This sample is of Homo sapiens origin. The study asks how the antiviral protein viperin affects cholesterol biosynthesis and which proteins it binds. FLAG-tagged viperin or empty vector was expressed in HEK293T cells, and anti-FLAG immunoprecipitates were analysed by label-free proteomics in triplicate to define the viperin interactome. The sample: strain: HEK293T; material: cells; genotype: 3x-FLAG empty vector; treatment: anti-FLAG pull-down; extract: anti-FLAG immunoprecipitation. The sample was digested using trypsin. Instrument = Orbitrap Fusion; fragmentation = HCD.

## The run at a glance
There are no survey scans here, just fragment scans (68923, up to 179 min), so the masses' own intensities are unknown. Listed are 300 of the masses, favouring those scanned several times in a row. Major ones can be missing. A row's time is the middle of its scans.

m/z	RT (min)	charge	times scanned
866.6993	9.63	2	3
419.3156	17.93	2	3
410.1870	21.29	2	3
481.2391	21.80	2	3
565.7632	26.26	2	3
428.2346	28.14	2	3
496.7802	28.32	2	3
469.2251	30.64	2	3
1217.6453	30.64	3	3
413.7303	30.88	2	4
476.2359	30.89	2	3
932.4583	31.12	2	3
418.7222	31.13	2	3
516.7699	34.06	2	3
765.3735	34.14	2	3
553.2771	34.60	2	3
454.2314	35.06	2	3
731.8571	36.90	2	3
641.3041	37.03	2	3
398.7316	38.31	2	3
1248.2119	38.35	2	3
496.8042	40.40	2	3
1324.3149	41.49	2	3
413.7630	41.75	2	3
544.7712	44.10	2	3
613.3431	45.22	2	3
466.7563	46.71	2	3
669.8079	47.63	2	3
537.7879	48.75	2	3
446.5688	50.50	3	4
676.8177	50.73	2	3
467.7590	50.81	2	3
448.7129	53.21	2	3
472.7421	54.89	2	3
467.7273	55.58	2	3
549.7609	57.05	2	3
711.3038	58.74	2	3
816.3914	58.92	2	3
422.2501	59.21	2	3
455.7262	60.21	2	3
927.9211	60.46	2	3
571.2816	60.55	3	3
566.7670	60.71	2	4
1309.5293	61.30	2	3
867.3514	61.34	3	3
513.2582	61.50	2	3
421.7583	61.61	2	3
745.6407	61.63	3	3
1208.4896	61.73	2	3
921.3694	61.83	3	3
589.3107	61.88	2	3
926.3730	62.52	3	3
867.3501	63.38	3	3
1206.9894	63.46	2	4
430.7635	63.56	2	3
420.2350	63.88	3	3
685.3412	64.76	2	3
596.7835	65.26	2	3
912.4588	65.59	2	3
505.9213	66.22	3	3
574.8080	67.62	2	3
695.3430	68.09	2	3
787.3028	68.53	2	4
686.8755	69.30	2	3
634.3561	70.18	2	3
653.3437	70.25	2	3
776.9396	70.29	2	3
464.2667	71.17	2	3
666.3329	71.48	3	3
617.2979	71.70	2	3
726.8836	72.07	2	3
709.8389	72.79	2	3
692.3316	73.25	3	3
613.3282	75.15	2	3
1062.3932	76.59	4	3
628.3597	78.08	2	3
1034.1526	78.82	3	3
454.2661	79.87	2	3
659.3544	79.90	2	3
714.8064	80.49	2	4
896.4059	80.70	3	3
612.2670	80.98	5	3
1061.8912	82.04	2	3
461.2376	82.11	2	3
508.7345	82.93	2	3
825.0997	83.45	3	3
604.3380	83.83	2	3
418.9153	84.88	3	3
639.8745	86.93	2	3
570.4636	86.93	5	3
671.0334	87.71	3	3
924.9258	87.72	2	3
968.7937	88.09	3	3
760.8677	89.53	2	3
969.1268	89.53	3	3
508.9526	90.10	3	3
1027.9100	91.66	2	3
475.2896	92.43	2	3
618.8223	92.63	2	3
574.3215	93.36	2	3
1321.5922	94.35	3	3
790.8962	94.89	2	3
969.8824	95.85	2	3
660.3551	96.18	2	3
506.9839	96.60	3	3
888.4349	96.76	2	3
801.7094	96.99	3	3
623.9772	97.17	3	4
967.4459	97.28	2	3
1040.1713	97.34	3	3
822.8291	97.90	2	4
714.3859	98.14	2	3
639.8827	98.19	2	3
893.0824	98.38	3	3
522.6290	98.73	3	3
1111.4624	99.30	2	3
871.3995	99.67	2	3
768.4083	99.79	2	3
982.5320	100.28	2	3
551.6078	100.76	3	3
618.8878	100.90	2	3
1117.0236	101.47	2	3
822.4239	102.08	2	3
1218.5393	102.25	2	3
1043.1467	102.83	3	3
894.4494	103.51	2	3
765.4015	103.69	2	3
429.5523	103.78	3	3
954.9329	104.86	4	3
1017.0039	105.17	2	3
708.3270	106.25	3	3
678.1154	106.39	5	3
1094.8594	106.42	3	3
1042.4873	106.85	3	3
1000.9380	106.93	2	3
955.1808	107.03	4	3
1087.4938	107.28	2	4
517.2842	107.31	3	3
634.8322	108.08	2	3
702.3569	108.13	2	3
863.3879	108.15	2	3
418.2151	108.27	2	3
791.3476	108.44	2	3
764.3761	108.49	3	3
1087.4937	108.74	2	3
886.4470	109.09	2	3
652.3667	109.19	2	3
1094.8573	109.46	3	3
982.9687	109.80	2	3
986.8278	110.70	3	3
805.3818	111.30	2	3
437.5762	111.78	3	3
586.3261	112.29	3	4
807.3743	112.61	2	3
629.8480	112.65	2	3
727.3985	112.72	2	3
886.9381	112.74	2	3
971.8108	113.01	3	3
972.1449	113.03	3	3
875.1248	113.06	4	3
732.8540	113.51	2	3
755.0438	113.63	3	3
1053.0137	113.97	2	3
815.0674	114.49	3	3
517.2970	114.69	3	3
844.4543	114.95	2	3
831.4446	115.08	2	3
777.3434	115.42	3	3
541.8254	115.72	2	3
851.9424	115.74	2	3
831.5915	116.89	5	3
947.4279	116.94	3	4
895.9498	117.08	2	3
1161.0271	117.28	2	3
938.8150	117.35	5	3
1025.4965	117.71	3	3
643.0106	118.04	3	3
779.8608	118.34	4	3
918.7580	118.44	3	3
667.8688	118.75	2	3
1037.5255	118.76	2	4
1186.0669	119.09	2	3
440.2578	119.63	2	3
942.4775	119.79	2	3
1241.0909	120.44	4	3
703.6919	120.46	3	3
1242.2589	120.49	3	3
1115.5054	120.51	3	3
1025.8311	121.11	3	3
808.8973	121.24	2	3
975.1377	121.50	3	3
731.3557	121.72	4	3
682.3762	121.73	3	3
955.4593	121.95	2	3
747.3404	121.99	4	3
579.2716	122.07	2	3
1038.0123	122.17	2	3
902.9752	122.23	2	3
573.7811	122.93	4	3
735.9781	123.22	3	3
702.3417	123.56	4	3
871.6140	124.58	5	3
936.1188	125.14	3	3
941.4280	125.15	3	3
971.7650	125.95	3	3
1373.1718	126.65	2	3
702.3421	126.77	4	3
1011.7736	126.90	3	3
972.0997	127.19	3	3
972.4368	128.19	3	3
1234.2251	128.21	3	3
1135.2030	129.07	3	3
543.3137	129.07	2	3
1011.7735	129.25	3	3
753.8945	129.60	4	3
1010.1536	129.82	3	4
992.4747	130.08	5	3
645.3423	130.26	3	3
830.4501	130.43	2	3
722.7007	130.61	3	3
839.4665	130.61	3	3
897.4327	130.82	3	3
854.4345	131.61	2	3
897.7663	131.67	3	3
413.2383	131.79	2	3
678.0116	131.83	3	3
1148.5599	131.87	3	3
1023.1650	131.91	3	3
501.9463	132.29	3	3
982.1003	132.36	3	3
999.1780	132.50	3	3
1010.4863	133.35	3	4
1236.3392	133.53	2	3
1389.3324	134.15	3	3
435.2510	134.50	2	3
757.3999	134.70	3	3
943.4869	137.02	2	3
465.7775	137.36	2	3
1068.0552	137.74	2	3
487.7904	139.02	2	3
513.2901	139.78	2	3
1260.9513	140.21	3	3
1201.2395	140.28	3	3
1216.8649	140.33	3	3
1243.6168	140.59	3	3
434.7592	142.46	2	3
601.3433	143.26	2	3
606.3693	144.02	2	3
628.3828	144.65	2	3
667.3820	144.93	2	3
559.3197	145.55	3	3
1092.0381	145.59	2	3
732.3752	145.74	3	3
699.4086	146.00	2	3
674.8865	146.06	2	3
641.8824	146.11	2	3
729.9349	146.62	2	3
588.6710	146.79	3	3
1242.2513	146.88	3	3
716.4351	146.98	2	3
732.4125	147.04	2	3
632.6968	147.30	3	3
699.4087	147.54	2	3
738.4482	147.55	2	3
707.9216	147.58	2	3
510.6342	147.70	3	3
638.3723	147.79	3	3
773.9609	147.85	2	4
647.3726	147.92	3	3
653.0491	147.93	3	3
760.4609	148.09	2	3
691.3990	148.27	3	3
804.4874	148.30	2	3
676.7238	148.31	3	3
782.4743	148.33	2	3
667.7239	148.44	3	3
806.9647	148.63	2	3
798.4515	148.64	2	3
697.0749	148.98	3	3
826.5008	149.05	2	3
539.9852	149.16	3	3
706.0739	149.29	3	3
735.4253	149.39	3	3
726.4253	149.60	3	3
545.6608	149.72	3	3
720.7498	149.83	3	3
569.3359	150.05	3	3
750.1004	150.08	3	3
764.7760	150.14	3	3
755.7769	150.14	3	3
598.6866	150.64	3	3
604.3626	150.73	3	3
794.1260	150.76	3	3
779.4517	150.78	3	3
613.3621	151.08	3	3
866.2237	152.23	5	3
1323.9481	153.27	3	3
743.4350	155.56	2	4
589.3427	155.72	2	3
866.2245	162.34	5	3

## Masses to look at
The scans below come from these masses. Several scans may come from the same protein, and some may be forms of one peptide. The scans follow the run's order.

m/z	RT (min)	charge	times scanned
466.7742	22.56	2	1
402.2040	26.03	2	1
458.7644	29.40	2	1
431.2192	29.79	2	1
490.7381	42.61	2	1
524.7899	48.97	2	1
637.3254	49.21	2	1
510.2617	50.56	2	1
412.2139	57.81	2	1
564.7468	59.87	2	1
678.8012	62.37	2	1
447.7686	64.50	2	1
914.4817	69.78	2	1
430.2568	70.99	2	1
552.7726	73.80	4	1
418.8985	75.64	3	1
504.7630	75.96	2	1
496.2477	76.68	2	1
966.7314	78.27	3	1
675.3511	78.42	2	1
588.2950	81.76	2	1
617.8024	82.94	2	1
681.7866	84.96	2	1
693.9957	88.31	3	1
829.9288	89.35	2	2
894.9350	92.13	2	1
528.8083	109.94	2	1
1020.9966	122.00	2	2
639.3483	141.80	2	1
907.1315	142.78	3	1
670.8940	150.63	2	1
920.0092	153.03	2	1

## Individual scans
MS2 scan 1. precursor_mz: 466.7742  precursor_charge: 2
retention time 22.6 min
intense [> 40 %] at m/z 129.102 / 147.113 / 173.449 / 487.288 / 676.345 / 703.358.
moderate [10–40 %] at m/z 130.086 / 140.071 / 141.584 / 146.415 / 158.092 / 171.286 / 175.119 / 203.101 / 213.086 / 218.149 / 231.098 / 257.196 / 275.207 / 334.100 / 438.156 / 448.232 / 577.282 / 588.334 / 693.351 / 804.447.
Best hit: KKVETEAK
Confidence: 0.99
Source protein: Structural maintenance of chromosomes protein 1A (SMC1A, Q14683)
Ions assigned: y1 at 147.113 | y2 at 218.149 | y4 at 448.232 | y5 at 577.282 | y6 at 676.345 | y7 at 804.447 | b2 at 257.196 | y1-H2O at 129.102 | y1-NH3 at 130.086

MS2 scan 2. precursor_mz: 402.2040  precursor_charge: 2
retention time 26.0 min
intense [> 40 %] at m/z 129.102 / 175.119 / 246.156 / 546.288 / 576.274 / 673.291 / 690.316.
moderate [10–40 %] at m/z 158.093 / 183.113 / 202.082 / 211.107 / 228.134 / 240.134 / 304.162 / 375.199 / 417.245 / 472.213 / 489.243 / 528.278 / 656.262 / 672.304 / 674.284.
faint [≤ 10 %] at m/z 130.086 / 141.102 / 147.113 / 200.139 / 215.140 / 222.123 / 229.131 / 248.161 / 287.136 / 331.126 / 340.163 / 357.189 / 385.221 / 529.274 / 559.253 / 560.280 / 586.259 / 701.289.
Best hit: LNSNEAR
Confidence: 0.99
Source protein: DNA-dependent protein kinase catalytic subunit (PRKDC, P78527)
Ions assigned: y1 at 175.119 | y2 at 246.156 | y3 at 375.199 | y4 at 489.243 | y5 at 576.274 | y6 at 690.316 | b2 at 228.134 | y1-NH3 at 158.093 | y2-NH3 at 229.131 | y3-H2O at 357.189 | y4-NH3 at 472.213 | y5-NH3 at 559.253 | y6-H2O at 672.304 | y6-NH3 at 673.291 | b2-NH3 at 211.107 | a2 at 200.139 | int NS at 202.082 | int SNE at 331.126

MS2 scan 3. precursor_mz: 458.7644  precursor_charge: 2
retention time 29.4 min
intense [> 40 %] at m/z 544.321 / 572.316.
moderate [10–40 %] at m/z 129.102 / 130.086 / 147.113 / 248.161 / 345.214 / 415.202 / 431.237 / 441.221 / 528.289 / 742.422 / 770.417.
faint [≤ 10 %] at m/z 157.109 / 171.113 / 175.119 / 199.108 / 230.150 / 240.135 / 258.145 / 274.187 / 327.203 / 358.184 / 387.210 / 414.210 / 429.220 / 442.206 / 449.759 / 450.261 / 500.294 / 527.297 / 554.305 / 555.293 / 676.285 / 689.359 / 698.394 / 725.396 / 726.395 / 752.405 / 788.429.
Best hit: RNSTIPTK
Confidence: 0.98
Source protein: Heat shock 70 kDa protein 1A (HSPA1A, P0DMV8) (or a close relative)
Ions assigned: y1 at 147.113 | y2 at 248.161 | y3 at 345.214 | b3 at 358.184 | b5 at 572.316 | b7 at 770.417 | y1-H2O at 129.102 | y1-NH3 at 130.086 | y2-H2O at 230.150 | y3-H2O at 327.203 | b4-H2O at 441.221 | b4-NH3 at 442.206 | b5-H2O at 554.305 | b5-NH3 at 555.293 | b7-H2O at 752.405 | a5 at 544.321 | a7 at 742.422 | parent-H2O^2+ at 449.759 | int PT-CO at 171.113 | int PT at 199.108 | parent-H2O^2+ 13C at 450.261

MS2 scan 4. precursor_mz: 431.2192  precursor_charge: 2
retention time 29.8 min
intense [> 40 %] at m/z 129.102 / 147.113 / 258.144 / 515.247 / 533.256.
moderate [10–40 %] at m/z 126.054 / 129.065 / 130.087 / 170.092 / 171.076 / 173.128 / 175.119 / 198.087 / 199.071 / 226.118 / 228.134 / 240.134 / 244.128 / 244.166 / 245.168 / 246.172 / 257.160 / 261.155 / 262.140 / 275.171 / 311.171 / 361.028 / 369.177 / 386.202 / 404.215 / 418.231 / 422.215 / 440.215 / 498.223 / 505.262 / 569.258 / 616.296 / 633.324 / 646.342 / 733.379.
Best hit: QSLEEQK
Confidence: 0.99
Source protein: Structural maintenance of chromosomes protein 1A (SMC1A, Q14683)
Ions assigned: y1 at 147.113 | y2 at 275.171 | y3 at 404.215 | y4 at 533.256 | y5 at 646.342 | y6 at 733.379 | y1-H2O at 129.102 | y1-NH3 at 130.087 | y2-H2O at 257.160 | y2-NH3 at 258.144 | y3-H2O at 386.202 | y4-H2O at 515.247 | b2-H2O at 198.087 | b2-NH3 at 199.071 | b3-H2O at 311.171 | b4-H2O at 440.215 | b5-H2O at 569.258 | parent-H2O^2+ at 422.215

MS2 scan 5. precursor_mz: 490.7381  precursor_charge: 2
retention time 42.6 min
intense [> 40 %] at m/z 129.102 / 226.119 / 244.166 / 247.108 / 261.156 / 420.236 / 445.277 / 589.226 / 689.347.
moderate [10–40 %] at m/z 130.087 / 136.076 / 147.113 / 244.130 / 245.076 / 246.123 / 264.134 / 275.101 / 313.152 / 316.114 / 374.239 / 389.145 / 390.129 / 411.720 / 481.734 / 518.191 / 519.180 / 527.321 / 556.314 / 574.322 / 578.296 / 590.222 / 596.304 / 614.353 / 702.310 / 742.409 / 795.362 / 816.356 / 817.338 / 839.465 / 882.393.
Best hit: QYDEALNK
Confidence: 0.99
Source protein: DNA-dependent protein kinase catalytic subunit (PRKDC, P78527)
Ions assigned: y1 at 147.113 | y2 at 261.156 | y3 at 374.239 | y4 at 445.277 | y5 at 574.322 | y6 at 689.347 | y1-H2O at 129.102 | y1-NH3 at 130.087 | y2-NH3 at 244.130 | y5-H2O at 556.314 | b2-NH3 at 275.101 | b3-H2O at 389.145 | b3-NH3 at 390.129 | b4-H2O at 518.191 | b5-H2O at 589.226 | b6-H2O at 702.310 | b7-H2O at 816.356 | b7-NH3 at 817.338 | a2 at 264.134 | parent-H2O^2+ at 481.734 | int DE at 245.076 | int DEA at 316.114 | imm Y at 136.076
Probable second peptide in the scan: AAPQSPSVPK, 2+, precursor 491.27. Ions: y2 at 244.166 | y5 at 527.321 | y6 at 614.353 | y7 at 742.409 | y8 at 839.465

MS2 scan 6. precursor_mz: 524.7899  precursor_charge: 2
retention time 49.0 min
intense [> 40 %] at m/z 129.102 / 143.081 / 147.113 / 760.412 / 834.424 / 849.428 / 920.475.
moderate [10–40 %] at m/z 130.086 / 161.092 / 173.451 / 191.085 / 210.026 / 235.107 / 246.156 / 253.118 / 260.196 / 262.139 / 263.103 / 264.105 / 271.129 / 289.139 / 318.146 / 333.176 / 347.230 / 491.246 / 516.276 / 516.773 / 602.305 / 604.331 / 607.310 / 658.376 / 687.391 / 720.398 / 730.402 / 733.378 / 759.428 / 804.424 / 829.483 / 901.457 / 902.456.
Best hit: KAEIMESIK
Confidence: 0.99
Source protein: Structural maintenance of chromosomes protein 1A (SMC1A, Q14683)
Ions assigned: y1 at 147.113 | y2 at 260.196 | y3 at 347.230 | y5 at 607.310 | y6 at 720.398 | y7 at 849.428 | y8 at 920.475 | b8 at 902.456 | y1-H2O at 129.102 | y1-NH3 at 130.086 | parent-NH3^2+ at 516.276 | parent-NH3^2+ 13C at 516.773

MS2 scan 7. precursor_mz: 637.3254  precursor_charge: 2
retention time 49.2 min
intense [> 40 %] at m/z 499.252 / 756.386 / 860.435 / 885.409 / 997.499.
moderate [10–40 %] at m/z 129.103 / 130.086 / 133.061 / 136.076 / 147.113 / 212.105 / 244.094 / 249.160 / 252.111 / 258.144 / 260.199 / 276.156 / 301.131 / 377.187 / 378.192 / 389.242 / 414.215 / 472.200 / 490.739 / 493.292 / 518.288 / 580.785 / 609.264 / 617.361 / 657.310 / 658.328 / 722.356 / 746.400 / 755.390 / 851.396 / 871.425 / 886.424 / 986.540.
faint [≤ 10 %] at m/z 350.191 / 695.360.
Best hit: LYHNEVEIEK
Confidence: 0.99
Source protein: Structural maintenance of chromosomes protein 1A (SMC1A, Q14683)
Ions assigned: y1 at 147.113 | y2 at 276.156 | y3 at 389.242 | y4 at 518.288 | y5 at 617.361 | y6 at 746.400 | y7 at 860.435 | y8 at 997.499 | y8^2+ at 499.252 | y9^2+ at 580.785 | b3 at 414.215 | b5 at 657.310 | b7 at 885.409 | y1-H2O at 129.103 | y1-NH3 at 130.086 | y2-H2O at 258.144 | b8-H2O^2+ at 490.739 | a2 at 249.160 | int NE at 244.094 | int HN at 252.111 | int YH at 301.131 | imm Y at 136.076

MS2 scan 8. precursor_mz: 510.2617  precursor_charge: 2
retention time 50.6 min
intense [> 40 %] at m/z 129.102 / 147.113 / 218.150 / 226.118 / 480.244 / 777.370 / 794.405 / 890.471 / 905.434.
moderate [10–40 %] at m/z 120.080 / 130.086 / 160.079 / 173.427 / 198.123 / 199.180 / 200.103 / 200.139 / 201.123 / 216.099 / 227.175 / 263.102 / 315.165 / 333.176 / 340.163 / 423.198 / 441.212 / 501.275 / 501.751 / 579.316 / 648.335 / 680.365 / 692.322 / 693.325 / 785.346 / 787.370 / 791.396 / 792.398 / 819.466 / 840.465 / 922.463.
Best hit: PQNTVFDAK
Confidence: 0.99
Source protein: Heat shock 70 kDa protein 1A (HSPA1A, P0DMV8) (or a close relative)
Ions assigned: y1 at 147.113 | y2 at 218.150 | y3 at 333.176 | y4 at 480.244 | y5 at 579.316 | y6 at 680.365 | y7 at 794.405 | y8 at 922.463 | b2 at 226.118 | b3 at 340.163 | b4 at 441.212 | y1-H2O at 129.102 | y1-NH3 at 130.086 | y2-H2O at 200.139 | y2-NH3 at 201.123 | y3-H2O at 315.165 | y7-NH3 at 777.370 | y8-NH3 at 905.434 | b4-H2O at 423.198 | b7-NH3 at 785.346 | a2 at 198.123 | parent-NH3^2+ at 501.751 | int NT at 216.099 | int FD at 263.102 | imm F at 120.080

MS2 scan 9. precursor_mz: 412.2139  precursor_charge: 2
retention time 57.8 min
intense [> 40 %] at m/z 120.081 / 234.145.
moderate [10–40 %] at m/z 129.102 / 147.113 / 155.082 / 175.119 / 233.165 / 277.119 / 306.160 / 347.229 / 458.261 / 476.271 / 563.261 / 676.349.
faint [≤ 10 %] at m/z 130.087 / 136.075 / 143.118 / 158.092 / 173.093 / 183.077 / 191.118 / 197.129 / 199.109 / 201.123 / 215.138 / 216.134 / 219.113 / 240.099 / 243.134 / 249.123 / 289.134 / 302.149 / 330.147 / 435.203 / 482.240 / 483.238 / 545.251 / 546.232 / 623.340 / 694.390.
Best hit: EAFEISK
Confidence: 0.99
Source protein: 14-3-3 protein zeta/delta (YWHAZ, P63104) (or a close relative)
Ions assigned: y1 at 147.113 | y2 at 234.145 | y3 at 347.229 | y4 at 476.271 | y5 at 623.340 | y1-H2O at 129.102 | y1-NH3 at 130.087 | y2-H2O at 216.134 | y4-H2O at 458.261 | b2-H2O at 183.077 | b3-H2O at 330.147 | a2 at 173.093 | int AF-CO at 191.118 | int IS at 201.123 | int EI-CO at 215.138 | int AF at 219.113 | int EI at 243.134 | int FE-CO at 249.123 | int FE at 277.119 | imm F at 120.081

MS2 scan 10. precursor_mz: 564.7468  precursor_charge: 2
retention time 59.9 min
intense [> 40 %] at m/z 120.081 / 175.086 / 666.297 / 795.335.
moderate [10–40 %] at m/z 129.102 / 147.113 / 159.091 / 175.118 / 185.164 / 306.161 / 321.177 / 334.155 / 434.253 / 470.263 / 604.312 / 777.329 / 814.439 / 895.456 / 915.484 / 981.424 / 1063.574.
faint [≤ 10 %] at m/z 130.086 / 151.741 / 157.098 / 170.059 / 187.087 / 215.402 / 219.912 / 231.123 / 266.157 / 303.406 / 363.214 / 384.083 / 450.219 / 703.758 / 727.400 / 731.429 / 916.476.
Best hit: FWETDESSK
Confidence: 0.99
Source protein: Pumilio homolog 1 (PUM1, Q14671)
Ions assigned: y1 at 147.113 | y3 at 321.177 | y4 at 450.219 | y6 at 666.297 | y7 at 795.335 | y8 at 981.424 | b2 at 334.155 | y1-H2O at 129.102 | y1-NH3 at 130.086 | y7-H2O at 777.329 | a2 at 306.161 | imm F at 120.081 | imm W at 159.091

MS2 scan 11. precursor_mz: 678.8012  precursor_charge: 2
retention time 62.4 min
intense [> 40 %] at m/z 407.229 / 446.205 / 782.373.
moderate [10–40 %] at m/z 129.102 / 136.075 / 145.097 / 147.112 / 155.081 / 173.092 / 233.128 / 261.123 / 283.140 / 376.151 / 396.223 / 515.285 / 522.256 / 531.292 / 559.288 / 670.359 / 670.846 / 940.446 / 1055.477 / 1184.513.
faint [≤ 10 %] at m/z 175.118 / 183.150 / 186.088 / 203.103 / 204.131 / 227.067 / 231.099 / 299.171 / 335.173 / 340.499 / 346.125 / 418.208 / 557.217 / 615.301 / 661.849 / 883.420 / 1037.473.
Best hit: ATEDGTPYDPYK
Confidence: 0.99
Source protein: Oxysterol-binding protein 1 (OSBP, P22059)
Ions assigned: y1 at 147.112 | y3 at 407.229 | y4 at 522.256 | y6 at 782.373 | y7 at 883.420 | y8 at 940.446 | y9 at 1055.477 | y10 at 1184.513 | b2 at 173.092 | y1-H2O at 129.102 | b2-H2O at 155.081 | b6-H2O at 557.217 | a2 at 145.097 | int TE-CO at 203.103 | int TE at 231.099 | int PY-CO at 233.128 | int PY at 261.123 | int TED at 346.125 | int PYD at 376.151 | imm Y at 136.075

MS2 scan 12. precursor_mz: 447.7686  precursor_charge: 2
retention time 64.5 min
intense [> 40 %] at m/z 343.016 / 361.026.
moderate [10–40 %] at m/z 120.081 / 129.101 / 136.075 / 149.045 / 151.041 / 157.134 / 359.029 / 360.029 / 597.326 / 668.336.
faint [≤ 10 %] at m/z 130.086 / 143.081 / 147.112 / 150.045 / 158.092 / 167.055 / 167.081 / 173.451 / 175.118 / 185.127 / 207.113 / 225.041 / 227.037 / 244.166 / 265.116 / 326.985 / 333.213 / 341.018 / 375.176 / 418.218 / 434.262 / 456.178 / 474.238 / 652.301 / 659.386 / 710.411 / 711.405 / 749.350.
Best hit: ALIYTSVK
Confidence: 0.90
Source protein: Cytoplasmic dynein 1 light intermediate chain 1 (DYNC1LI1, Q9Y6G9) (or a close relative)
Ions assigned: y1 at 147.112 | y3 at 333.213 | y4 at 434.262 | y5 at 597.326 | y6 at 710.411 | b2 at 185.127 | y1-H2O at 129.101 | y1-NH3 at 130.086 | a2 at 157.134 | imm Y at 136.075

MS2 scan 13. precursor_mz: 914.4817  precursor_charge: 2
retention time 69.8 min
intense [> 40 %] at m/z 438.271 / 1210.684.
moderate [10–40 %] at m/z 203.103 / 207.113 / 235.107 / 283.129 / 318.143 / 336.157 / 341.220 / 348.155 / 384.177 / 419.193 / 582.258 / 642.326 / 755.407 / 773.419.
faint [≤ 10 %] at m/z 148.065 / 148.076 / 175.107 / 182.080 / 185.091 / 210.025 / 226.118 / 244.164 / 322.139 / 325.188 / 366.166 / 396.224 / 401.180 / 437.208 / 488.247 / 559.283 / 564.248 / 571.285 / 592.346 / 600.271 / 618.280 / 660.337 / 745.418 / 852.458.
Best hit: no reliable match

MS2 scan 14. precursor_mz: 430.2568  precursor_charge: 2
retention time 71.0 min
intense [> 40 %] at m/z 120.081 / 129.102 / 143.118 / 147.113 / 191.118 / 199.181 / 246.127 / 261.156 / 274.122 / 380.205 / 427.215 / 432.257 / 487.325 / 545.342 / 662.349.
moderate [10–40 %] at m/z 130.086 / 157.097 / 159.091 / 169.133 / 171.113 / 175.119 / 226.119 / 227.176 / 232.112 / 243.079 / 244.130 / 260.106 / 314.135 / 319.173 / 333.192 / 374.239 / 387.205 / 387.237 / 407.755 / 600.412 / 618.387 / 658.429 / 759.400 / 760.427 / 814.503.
Best hit: VC(+57.02)LLINK
Confidence: 0.98
Source protein: Condensin complex subunit 3 (NCAPG, Q9BPX3) (or a close relative)
Ions assigned: y1 at 147.113 | y2 at 261.156 | y3 at 374.239 | y4 at 487.325 | y5 at 600.412 | b2 at 260.106 | y1-H2O at 129.102 | y1-NH3 at 130.086 | y2-NH3 at 244.130 | a2 at 232.112 | int C(+57.02)LL at 387.205
Probable second peptide in the scan: SDLLLSGR, 2+, precursor 430.75. Ions: y1 at 175.119 | y3 at 319.173 | y4 at 432.257 | y5 at 545.342 | y6 at 658.429

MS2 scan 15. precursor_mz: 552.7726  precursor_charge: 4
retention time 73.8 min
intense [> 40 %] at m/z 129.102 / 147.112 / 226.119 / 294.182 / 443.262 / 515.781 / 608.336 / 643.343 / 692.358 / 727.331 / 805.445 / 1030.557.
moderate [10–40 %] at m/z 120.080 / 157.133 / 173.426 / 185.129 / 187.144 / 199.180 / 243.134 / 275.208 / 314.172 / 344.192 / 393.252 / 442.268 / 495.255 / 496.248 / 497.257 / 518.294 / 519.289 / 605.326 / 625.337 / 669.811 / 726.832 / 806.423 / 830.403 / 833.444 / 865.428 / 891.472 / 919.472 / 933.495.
Best hit: KSQVAELNDDDKDDEIVFK
Confidence: 0.99
Source protein: MKI67 FHA domain-interacting nucleolar phosphoprotein (NIFK, Q9BYG3)
Ions assigned: y1 at 147.112 | y2 at 294.182 | y3 at 393.252 | y7 at 865.428 | y8^2+ at 497.257 | y11^2+ at 669.811 | y12^2+ at 726.832 | b3 at 344.192 | b4 at 443.262 | b6 at 643.343 | y1-H2O at 129.102 | b6-H2O at 625.337 | int AEL at 314.172 | imm F at 120.080 | y12^2+ 13C at 727.331

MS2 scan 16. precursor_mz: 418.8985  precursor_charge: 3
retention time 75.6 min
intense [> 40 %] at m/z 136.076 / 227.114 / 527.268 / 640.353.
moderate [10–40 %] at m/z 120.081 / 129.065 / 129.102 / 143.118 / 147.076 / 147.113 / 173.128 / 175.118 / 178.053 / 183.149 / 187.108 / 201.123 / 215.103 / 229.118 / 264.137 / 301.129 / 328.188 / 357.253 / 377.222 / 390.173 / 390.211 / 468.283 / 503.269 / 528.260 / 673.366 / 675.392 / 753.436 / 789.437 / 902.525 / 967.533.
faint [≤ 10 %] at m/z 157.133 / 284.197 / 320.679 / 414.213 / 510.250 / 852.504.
Best hit: SSIDVLLHQSR
Confidence: 0.99
Source protein: DNA-dependent protein kinase catalytic subunit (PRKDC, P78527)
Ions assigned: y1 at 175.118 | y3 at 390.211 | y4 at 527.268 | y4^2+ at 264.137 | y5 at 640.353 | y5^2+ at 320.679 | y6 at 753.436 | y6^2+ at 377.222 | y7 at 852.504 | y8 at 967.533 | a2 at 147.076 | int IDV at 328.188

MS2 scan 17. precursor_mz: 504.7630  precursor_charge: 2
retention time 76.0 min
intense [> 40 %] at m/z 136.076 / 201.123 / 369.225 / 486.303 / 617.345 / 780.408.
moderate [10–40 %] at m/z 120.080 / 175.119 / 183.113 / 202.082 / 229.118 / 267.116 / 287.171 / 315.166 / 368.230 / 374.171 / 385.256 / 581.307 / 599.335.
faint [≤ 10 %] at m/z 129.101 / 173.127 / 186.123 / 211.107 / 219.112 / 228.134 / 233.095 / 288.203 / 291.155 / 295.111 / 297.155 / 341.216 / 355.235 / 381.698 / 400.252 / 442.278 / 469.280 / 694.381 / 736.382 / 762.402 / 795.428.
Best hit: EVYMTPLR
Confidence: 0.99
Source protein: Condensin complex subunit 3 (NCAPG, Q9BPX3)
Ions assigned: y1 at 175.119 | y2 at 288.203 | y3 at 385.256 | y4 at 486.303 | y5 at 617.345 | y6 at 780.408 | b2 at 229.118 | y3-NH3 at 368.230 | y4-NH3 at 469.280 | y5-H2O at 599.335 | y6-H2O at 762.402 | y6-H2O^2+ at 381.698 | b2-H2O at 211.107 | b3-H2O at 374.171 | a2 at 201.123 | int MT at 233.095 | int YM-CO at 267.116 | int YM at 295.111 | imm Y at 136.076

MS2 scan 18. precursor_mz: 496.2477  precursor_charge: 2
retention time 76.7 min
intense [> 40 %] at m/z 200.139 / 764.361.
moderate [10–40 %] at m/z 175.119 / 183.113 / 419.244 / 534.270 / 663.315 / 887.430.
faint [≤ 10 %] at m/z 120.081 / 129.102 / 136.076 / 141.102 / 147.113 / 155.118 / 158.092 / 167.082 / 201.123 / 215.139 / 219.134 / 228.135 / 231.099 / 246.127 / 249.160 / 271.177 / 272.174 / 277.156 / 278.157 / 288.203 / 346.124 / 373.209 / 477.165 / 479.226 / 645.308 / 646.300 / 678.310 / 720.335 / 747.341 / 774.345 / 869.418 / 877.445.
Best hit: NLTELDMR
Confidence: 0.90
Competing matches: NLTEDLMR, probability 0.10
The peaks leave doubt about the order of one residue pair.
Source protein: Toll-like receptor 3 (TLR3, O15455)
Ions assigned, assuming the first: y1 at 175.119 | y4 at 534.270 | y5 at 663.315 | y6 at 764.361 | y7 at 877.445 | b2 at 228.135 | y1-NH3 at 158.092 | y5-H2O at 645.308 | y6-NH3 at 747.341 | a2 at 200.139 | int LT at 215.139 | int TE at 231.099

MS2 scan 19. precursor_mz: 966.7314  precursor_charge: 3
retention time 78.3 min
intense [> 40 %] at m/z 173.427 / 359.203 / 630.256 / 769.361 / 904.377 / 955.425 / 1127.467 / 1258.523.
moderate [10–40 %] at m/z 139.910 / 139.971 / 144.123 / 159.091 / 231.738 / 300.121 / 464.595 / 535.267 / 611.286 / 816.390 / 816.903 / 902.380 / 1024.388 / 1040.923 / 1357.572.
Best hit: TSPSDGAMANYESTEVMGDGESAHDSPR
Confidence: 0.90
Source protein: Isoform 2 of GTPase-activating protein and VPS9 domain-containing protein 1 (GAPVD1, Q14C86-2) (or a close relative)
Ions assigned: y3 at 359.203 | y5 at 611.286 | y7 at 769.361 | y9 at 955.425 | y11 at 1127.467 | y12 at 1258.523 | y13 at 1357.572 | y17^2+ at 902.380 | y19^2+ at 1040.923 | int PSD at 300.121

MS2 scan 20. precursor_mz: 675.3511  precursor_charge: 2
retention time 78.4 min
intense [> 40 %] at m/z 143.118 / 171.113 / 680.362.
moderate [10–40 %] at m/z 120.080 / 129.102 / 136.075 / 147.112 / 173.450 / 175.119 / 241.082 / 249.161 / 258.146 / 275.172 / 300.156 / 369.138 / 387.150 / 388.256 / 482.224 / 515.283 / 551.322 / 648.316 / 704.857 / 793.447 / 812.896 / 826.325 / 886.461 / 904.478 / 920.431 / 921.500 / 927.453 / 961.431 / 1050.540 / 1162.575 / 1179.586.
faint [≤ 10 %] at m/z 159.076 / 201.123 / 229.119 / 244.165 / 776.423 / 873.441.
Best hit: AVEEQIEYLQK
Confidence: 0.99
Source protein: E3 ubiquitin-protein ligase BRE1A (RNF20, Q5VTR2)
Ions assigned: y1 at 147.112 | y2 at 275.172 | y3 at 388.256 | y4 at 551.322 | y5 at 680.362 | y6 at 793.447 | y7 at 921.500 | y8 at 1050.540 | y9 at 1179.586 | b2 at 171.113 | b3 at 300.156 | y1-H2O at 129.102 | y2-NH3 at 258.146 | y6-NH3 at 776.423 | y7-NH3 at 904.478 | y9-NH3 at 1162.575 | a2 at 143.118 | int VE-CO at 201.123 | int VE at 229.119 | int EEQ-H2O at 369.138 | int EEQ at 387.150 | imm Y at 136.075

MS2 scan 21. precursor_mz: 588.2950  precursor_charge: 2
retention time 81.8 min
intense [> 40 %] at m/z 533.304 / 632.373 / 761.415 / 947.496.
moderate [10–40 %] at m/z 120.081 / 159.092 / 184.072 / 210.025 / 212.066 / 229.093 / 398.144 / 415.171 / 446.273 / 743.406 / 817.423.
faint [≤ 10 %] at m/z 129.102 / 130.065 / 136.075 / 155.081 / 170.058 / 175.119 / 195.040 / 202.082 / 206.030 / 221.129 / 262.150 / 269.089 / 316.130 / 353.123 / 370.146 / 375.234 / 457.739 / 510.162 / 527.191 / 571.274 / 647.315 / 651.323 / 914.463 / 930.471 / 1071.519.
Best hit: NNWEVSALSR
Confidence: 0.99
Source protein: DNA-dependent protein kinase catalytic subunit (PRKDC, P78527)
Ions assigned: y1 at 175.119 | y2 at 262.150 | y3 at 375.234 | y4 at 446.273 | y5 at 533.304 | y6 at 632.373 | y7 at 761.415 | y8 at 947.496 | b2 at 229.093 | b3 at 415.171 | y7-H2O at 743.406 | y8-NH3 at 930.471 | b2-NH3 at 212.066 | b3-NH3 at 398.144 | b4-NH3 at 527.191 | int WE at 316.130 | imm W at 159.092

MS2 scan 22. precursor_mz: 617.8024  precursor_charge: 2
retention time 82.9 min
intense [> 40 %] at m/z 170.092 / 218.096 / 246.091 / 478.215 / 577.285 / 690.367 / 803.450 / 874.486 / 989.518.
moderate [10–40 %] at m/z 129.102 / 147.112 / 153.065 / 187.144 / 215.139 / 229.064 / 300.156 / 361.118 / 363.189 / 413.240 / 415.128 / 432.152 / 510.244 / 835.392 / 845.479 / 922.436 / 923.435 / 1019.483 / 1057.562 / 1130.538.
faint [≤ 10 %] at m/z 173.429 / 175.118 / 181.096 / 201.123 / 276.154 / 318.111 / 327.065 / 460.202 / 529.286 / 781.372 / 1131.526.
Best hit: NMDAIIVDSEK
Confidence: 0.99
Source protein: Structural maintenance of chromosomes protein 1A (SMC1A, Q14683)
Ions assigned: y1 at 147.112 | y2 at 276.154 | y3 at 363.189 | y4 at 478.215 | y5 at 577.285 | y6 at 690.367 | y7 at 803.450 | y8 at 874.486 | y9 at 989.518 | b2 at 246.091 | b3 at 361.118 | b4 at 432.152 | y1-H2O at 129.102 | y4-H2O at 460.202 | b2-NH3 at 229.064 | b4-NH3 at 415.128 | a2 at 218.096 | int DAI at 300.156 | int MDA at 318.111 | int DAII at 413.240

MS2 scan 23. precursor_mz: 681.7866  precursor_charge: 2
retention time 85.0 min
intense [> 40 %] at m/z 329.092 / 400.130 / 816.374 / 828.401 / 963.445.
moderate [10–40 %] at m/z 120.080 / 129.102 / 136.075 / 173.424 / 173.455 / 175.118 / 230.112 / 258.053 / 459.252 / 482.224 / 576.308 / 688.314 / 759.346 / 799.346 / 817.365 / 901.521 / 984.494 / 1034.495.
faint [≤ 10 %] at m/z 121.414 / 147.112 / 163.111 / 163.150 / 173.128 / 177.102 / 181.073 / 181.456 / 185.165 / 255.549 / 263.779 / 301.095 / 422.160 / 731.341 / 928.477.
Best hit: C(+57.02)N(-17.03)AAFGANDFHR
Confidence: 0.75
Source protein: E3 ubiquitin-protein ligase BRE1A (RNF20, Q5VTR2), if the peptide is right
Ions assigned: y1 at 175.118 | y3 at 459.252 | y5 at 688.314 | y6 at 759.346 | y7 at 816.374 | y8 at 963.445 | y8^2+ at 482.224 | y9 at 1034.495 | b2 at 258.053 | b3 at 329.092 | b4 at 400.130 | y7-NH3 at 799.346 | a3 at 301.095 | imm F at 120.080

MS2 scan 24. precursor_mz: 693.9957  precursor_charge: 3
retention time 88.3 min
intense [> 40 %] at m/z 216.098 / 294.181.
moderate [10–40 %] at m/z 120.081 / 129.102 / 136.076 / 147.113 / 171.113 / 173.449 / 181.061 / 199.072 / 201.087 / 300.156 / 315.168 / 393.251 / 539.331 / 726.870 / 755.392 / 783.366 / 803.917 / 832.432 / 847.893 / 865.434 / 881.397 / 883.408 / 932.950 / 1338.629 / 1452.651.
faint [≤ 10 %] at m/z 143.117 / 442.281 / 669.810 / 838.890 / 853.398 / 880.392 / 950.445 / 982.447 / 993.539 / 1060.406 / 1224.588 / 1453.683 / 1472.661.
Against scan 15, this peptide measures about 128.10 Da lighter. Shared peaks include scan 15's y1, y2, y3, y7 and y11^2+. Moved by the same mass: scan 15's b3 to 216.098 (b2 here), b4 to 315.168 (b3 here).
Best hit: SQVAELNDDDKDDEIVFK
Confidence: 0.99
Source protein: MKI67 FHA domain-interacting nucleolar phosphoprotein (NIFK, Q9BYG3)
Ions assigned: y1 at 147.113 | y2 at 294.181 | y3 at 393.251 | y7 at 865.434 | y8 at 993.539 | y11 at 1338.629 | y11^2+ at 669.810 | y12 at 1452.651 | y13^2+ at 783.366 | y14^2+ at 847.893 | y15^2+ at 883.408 | y16^2+ at 932.950 | b2 at 216.098 | b3 at 315.168 | y1-H2O at 129.102 | y14-H2O^2+ at 838.890 | b2-NH3 at 199.072 | int VA-CO at 143.117 | int VA at 171.113 | int AE at 201.087 | int VAE at 300.156 | imm F at 120.081

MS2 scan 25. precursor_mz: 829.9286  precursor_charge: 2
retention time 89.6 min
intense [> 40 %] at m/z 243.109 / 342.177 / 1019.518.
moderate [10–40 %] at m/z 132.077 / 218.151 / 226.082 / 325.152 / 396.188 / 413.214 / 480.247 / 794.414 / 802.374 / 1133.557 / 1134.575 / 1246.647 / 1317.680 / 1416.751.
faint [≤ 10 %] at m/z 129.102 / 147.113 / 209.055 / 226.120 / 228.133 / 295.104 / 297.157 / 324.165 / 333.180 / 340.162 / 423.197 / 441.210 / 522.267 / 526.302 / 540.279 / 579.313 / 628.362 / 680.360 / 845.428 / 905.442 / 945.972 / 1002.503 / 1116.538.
Against scan 8, the neutral mass is about 639.33 Da heavier. The peaks in common include scan 8's y1, y2, y3, y4, y5, y6 and y7.
Best hit: NQVALNPQNTVFDAK
Confidence: 0.99
Source protein: Heat shock 70 kDa protein 1A (HSPA1A, P0DMV8)
Ions assigned: y1 at 147.113 | y2 at 218.151 | y3 at 333.180 | y4 at 480.247 | y5 at 579.313 | y6 at 680.360 | y7 at 794.414 | y9 at 1019.518 | y10 at 1133.557 | y11 at 1246.647 | y12 at 1317.680 | y13 at 1416.751 | b2 at 243.109 | b3 at 342.177 | b4 at 413.214 | b5 at 526.302 | y1-H2O at 129.102 | y8-NH3 at 905.442 | y9-NH3 at 1002.503 | y10-NH3 at 1116.538 | b2-NH3 at 226.082 | b3-H2O at 324.165 | b3-NH3 at 325.152 | b4-NH3 at 396.188 | int PQ at 226.120 | int QV at 228.133 | int NPQ at 340.162 | int PQNT at 441.210 | int PQNTV at 540.279

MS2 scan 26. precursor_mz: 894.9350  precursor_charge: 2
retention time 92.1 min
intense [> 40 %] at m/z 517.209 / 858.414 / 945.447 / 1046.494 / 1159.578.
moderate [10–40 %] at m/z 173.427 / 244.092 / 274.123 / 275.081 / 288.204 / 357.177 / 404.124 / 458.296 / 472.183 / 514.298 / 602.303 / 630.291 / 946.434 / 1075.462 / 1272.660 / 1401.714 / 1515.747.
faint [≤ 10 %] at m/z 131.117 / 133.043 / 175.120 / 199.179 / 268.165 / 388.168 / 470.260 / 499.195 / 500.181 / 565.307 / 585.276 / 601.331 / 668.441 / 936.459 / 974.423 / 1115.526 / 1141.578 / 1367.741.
Best hit: IC(+57.02)NEILTSPC(+57.02)SPEIR
Confidence: 0.99
Source protein: Condensin complex subunit 3 (NCAPG, Q9BPX3)
Ions assigned: y1 at 175.120 | y2 at 288.204 | y4 at 514.298 | y5 at 601.331 | y7 at 858.414 | y8 at 945.447 | y9 at 1046.494 | y10 at 1159.578 | y11 at 1272.660 | y12 at 1401.714 | y13 at 1515.747 | b2 at 274.123 | b3 at 388.168 | b4 at 517.209 | b5 at 630.291 | y10-H2O at 1141.578 | b4-H2O at 499.195 | b4-NH3 at 500.181 | int NE at 244.092 | int C(+57.02)N at 275.081 | int NEI at 357.177 | int C(+57.02)NE at 404.124 | int NEIL at 470.260 | imm C(cam) at 133.043

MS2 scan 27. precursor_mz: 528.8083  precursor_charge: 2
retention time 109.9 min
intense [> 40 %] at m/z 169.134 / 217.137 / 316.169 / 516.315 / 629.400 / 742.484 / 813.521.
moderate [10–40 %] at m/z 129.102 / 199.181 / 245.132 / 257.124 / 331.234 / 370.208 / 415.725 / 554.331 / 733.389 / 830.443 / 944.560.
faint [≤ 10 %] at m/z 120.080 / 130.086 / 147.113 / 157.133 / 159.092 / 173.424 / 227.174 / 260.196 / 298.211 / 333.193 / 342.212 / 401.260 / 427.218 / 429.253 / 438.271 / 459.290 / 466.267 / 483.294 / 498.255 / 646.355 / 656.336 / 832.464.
Best hit: LLPSLEAWK
Confidence: 0.99
Source protein: D-3-phosphoglycerate dehydrogenase (PHGDH, O43175)
Ions assigned: y1 at 147.113 | y2 at 333.193 | y5 at 646.355 | y6 at 733.389 | y7 at 830.443 | y7^2+ at 415.725 | b2 at 227.174 | y1-H2O at 129.102 | y1-NH3 at 130.086 | y2-NH3 at 316.169 | a2 at 199.181 | int PSLE at 427.218 | int PSLEA at 498.255 | imm W at 159.092

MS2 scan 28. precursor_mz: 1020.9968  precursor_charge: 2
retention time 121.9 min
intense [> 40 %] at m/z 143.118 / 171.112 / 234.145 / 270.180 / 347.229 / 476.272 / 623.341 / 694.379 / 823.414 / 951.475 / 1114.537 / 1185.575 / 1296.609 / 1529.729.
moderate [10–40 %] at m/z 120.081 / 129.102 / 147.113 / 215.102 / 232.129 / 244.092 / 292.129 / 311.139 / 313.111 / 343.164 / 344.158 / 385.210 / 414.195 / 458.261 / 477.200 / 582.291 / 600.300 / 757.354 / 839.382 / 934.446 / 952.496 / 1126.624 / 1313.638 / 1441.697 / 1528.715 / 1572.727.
Against scan 9, the neutral mass is about 1217.57 Da heavier. Recurring here: that scan's y1, y2, y3, y4 and y5.
Best hit: GIVDQSQQAYQEAFEISK
Confidence: 0.99
Source protein: 14-3-3 protein zeta/delta (YWHAZ, P63104)
Ions assigned: y1 at 147.113 | y2 at 234.145 | y3 at 347.229 | y4 at 476.272 | y5 at 623.341 | y6 at 694.379 | y7 at 823.414 | y8 at 951.475 | y9 at 1114.537 | y10 at 1185.575 | y11 at 1313.638 | y12 at 1441.697 | y13 at 1528.715 | b2 at 171.112 | b3 at 270.180 | b4 at 385.210 | b6 at 600.300 | y1-H2O at 129.102 | y4-H2O at 458.261 | y8-NH3 at 934.446 | y11-NH3 at 1296.609 | b6-H2O at 582.291 | b8-NH3 at 839.382 | a2 at 143.118 | int VD at 215.102 | int DQ at 244.092 | int YQ at 292.129 | int VDQ at 343.164 | int QSQ at 344.158 | int EAFE at 477.200 | imm F at 120.081 | y13 13C at 1529.729

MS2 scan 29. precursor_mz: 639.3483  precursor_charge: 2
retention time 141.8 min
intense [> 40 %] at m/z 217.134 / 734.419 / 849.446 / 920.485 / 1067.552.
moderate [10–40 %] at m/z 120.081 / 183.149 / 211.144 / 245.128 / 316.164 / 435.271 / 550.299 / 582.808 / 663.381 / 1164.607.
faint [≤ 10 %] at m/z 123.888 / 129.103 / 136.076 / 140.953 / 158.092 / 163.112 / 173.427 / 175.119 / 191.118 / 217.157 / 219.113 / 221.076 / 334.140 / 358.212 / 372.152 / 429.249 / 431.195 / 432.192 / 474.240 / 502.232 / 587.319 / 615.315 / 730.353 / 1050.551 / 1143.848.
Best hit: IPFADALDLFR
Confidence: 0.99
Source protein: DNA primase large subunit (PRIM2, P49643)
Ions assigned: y1 at 175.119 | y3 at 435.271 | y4 at 550.299 | y5 at 663.381 | y6 at 734.419 | y7 at 849.446 | y8 at 920.485 | y9 at 1067.552 | y10 at 1164.607 | y10^2+ at 582.808 | b2 at 211.144 | b3 at 358.212 | b4 at 429.249 | b6 at 615.315 | y1-NH3 at 158.092 | a2 at 183.149 | a6 at 587.319 | int FA-CO at 191.118 | int PF-CO at 217.134 | int FA at 219.113 | int PF at 245.128 | int PFA at 316.164 | int FAD at 334.140 | int PFAD at 431.195 | int PFADA at 502.232 | imm F at 120.081

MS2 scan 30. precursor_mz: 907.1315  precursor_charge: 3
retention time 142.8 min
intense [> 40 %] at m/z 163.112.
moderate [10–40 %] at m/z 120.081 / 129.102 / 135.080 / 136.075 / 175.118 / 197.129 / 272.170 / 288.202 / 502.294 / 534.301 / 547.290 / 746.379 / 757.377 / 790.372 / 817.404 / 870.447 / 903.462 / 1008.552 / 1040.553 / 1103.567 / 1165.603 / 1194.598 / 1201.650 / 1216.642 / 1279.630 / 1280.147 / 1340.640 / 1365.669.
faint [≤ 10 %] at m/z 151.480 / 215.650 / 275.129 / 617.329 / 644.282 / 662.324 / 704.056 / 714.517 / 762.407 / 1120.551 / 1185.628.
Best hit: RN(-17.03)DFQLIGIQDGYLSLLQDSGEVR
Confidence: 0.25
Competing matches: RNDFQ(-17.03)LIGIQDGYLSLLQDSGEVR, probability 0.10
Too few site-determining ions to place the modification firmly.
Source protein: Eukaryotic translation initiation factor 5A-1 (EIF5A, P63241), if the peptide is right
Ions assigned, assuming the first: y1 at 175.118 | y5 at 547.290 | y7 at 790.372 | y8 at 903.462 | y10 at 1103.567 | y11 at 1216.642 | b5 at 644.282 | b6 at 757.377 | b7 at 870.447 | b9 at 1040.553 | b12 at 1340.640 | b12-NH3^2+ at 662.324 | imm F at 120.081 | imm Y at 136.075

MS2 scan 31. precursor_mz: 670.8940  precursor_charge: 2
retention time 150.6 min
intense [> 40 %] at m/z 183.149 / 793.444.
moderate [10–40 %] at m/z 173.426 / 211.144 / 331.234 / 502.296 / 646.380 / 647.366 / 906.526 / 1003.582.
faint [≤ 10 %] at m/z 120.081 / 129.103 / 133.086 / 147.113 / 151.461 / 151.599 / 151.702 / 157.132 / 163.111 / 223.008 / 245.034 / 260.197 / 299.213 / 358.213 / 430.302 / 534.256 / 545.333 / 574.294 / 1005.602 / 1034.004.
Best hit: (-17.03)-QLIPIFTDVALK
Confidence: 0.99
Source protein: General transcription factor 3C polypeptide 4 (GTF3C4, Q9UKN8)
Ions assigned: y1 at 147.113 | y2 at 260.197 | y3 at 331.234 | y4 at 430.302 | y5 at 545.333 | y6 at 646.380 | y7 at 793.444 | y8 at 906.526 | y9 at 1003.582 | y9^2+ at 502.296 | y1-H2O at 129.103 | int IP-CO at 183.149 | int IP at 211.144 | int PIF at 358.213 | imm F at 120.081

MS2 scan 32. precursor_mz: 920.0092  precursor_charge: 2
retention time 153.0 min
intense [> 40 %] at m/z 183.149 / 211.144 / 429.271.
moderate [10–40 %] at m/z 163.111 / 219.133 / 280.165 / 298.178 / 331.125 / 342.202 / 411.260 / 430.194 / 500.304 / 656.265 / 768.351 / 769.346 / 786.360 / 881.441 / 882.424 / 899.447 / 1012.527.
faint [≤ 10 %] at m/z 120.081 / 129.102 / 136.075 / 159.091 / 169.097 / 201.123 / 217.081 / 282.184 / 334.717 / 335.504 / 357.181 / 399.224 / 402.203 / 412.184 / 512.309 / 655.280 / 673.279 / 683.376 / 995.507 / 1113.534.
Best hit: SENVQDLLLLDVAPLSL
Confidence: 0.99
Source protein: Heat shock 70 kDa protein 1A (HSPA1A, P0DMV8)
Ions assigned: y2 at 219.133 | y4 at 429.271 | y5 at 500.304 | b2 at 217.081 | b3 at 331.125 | b4 at 430.194 | b6 at 673.279 | b7 at 786.360 | b8 at 899.447 | b9 at 1012.527 | y2-H2O at 201.123 | y4-H2O at 411.260 | b4-H2O at 412.184 | b7-H2O at 768.351 | b7-NH3 at 769.346 | b8-H2O at 881.441 | b8-NH3 at 882.424 | b9-NH3 at 995.507 | int AP at 169.097 | int PL-CO at 183.149 | int PL at 211.144 | int PLS-H2O at 280.165 | int PLS at 298.178 | int DLL at 342.202 | int LDVA at 399.224

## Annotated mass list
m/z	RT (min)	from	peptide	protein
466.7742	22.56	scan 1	KKVETEAK	SMC1A
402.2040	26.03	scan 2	LNSNEAR	PRKDC
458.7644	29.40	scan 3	RNSTIPTK	HSPA1A (or a close relative)
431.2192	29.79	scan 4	QSLEEQK	SMC1A
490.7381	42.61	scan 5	QYDEALNK	PRKDC
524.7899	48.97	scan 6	KAEIMESIK	SMC1A
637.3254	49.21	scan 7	LYHNEVEIEK	SMC1A
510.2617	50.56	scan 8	PQNTVFDAK	HSPA1A (or a close relative)
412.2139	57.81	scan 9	EAFEISK	YWHAZ (or a close relative)
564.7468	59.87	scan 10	FWETDESSK	PUM1
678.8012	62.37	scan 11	ATEDGTPYDPYK	OSBP
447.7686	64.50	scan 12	ALIYTSVK	DYNC1LI1 (or a close relative)
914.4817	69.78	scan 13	unassigned	-
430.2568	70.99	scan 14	VC(+57.02)LLINK	NCAPG (or a close relative)
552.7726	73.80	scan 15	KSQVAELNDDDKDDEIVFK	NIFK
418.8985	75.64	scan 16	SSIDVLLHQSR	PRKDC
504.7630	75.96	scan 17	EVYMTPLR	NCAPG
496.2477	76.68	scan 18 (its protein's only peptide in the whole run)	NLTELDMR	TLR3 (rests on one peptide)
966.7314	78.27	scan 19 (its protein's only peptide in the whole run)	TSPSDGAMANYESTEVMGDGESAHDSPR	GAPVD1 (or a close relative) (rests on one peptide)
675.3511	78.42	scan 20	AVEEQIEYLQK	RNF20
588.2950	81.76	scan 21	NNWEVSALSR	PRKDC
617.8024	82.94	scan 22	NMDAIIVDSEK	SMC1A
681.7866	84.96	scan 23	C(+57.02)N(-17.03)AAFGANDFHR (uncertain)	RNF20, if the peptide is right
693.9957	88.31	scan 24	SQVAELNDDDKDDEIVFK	NIFK
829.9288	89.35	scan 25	NQVALNPQNTVFDAK	HSPA1A
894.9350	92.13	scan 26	IC(+57.02)NEILTSPC(+57.02)SPEIR	NCAPG
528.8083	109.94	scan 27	LLPSLEAWK	PHGDH
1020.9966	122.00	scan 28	GIVDQSQQAYQEAFEISK	YWHAZ
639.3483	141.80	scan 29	IPFADALDLFR	PRIM2
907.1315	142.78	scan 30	RN(-17.03)DFQLIGIQDGYLSLLQDSGEVR (only a guess)	EIF5A, if the peptide is right
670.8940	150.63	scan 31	(-17.03)-QLIPIFTDVALK	GTF3C4
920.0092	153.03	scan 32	SENVQDLLLLDVAPLSL	HSPA1A

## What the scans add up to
- Scans 1, 4, 6, 7 and 22: 5 peptides of Structural maintenance of chromosomes protein 1A (SMC1A, Q14683). These scans cover residues 228-237, 413-420, 447-453, 500-508 and 541-551 of its 1233 residues.
- Scans 2, 5, 16 and 21: 4 peptides of DNA-dependent protein kinase catalytic subunit (PRKDC, P78527). These scans cover residues 811-820, 2971-2978, 3115-3125 and 3456-3462 of its 4128 residues.
- Scans 3, 8, 25 and 32: 4 peptides of Heat shock 70 kDa protein 1A (HSPA1A, P0DMV8). These scans cover residues 57-71, 385-401 and 416-423 of its 641 residues. 2 of the peptides could also come from a close relative.
- Scans 9 and 28: 2 peptides of 14-3-3 protein zeta/delta (YWHAZ, P63104). These scans cover residues 140-157 of its 245 residues. 1 of the peptides could also come from a close relative.
- Scans 14, 17 and 26: 3 peptides of Condensin complex subunit 3 (NCAPG, Q9BPX3). These scans cover residues 118-124, 834-848 and 927-934 of its 1015 residues. 1 of the peptides could also come from a close relative.
- Scans 15 and 24: 2 peptides of MKI67 FHA domain-interacting nucleolar phosphoprotein (NIFK, Q9BYG3). These scans cover residues 246-264 of its 293 residues.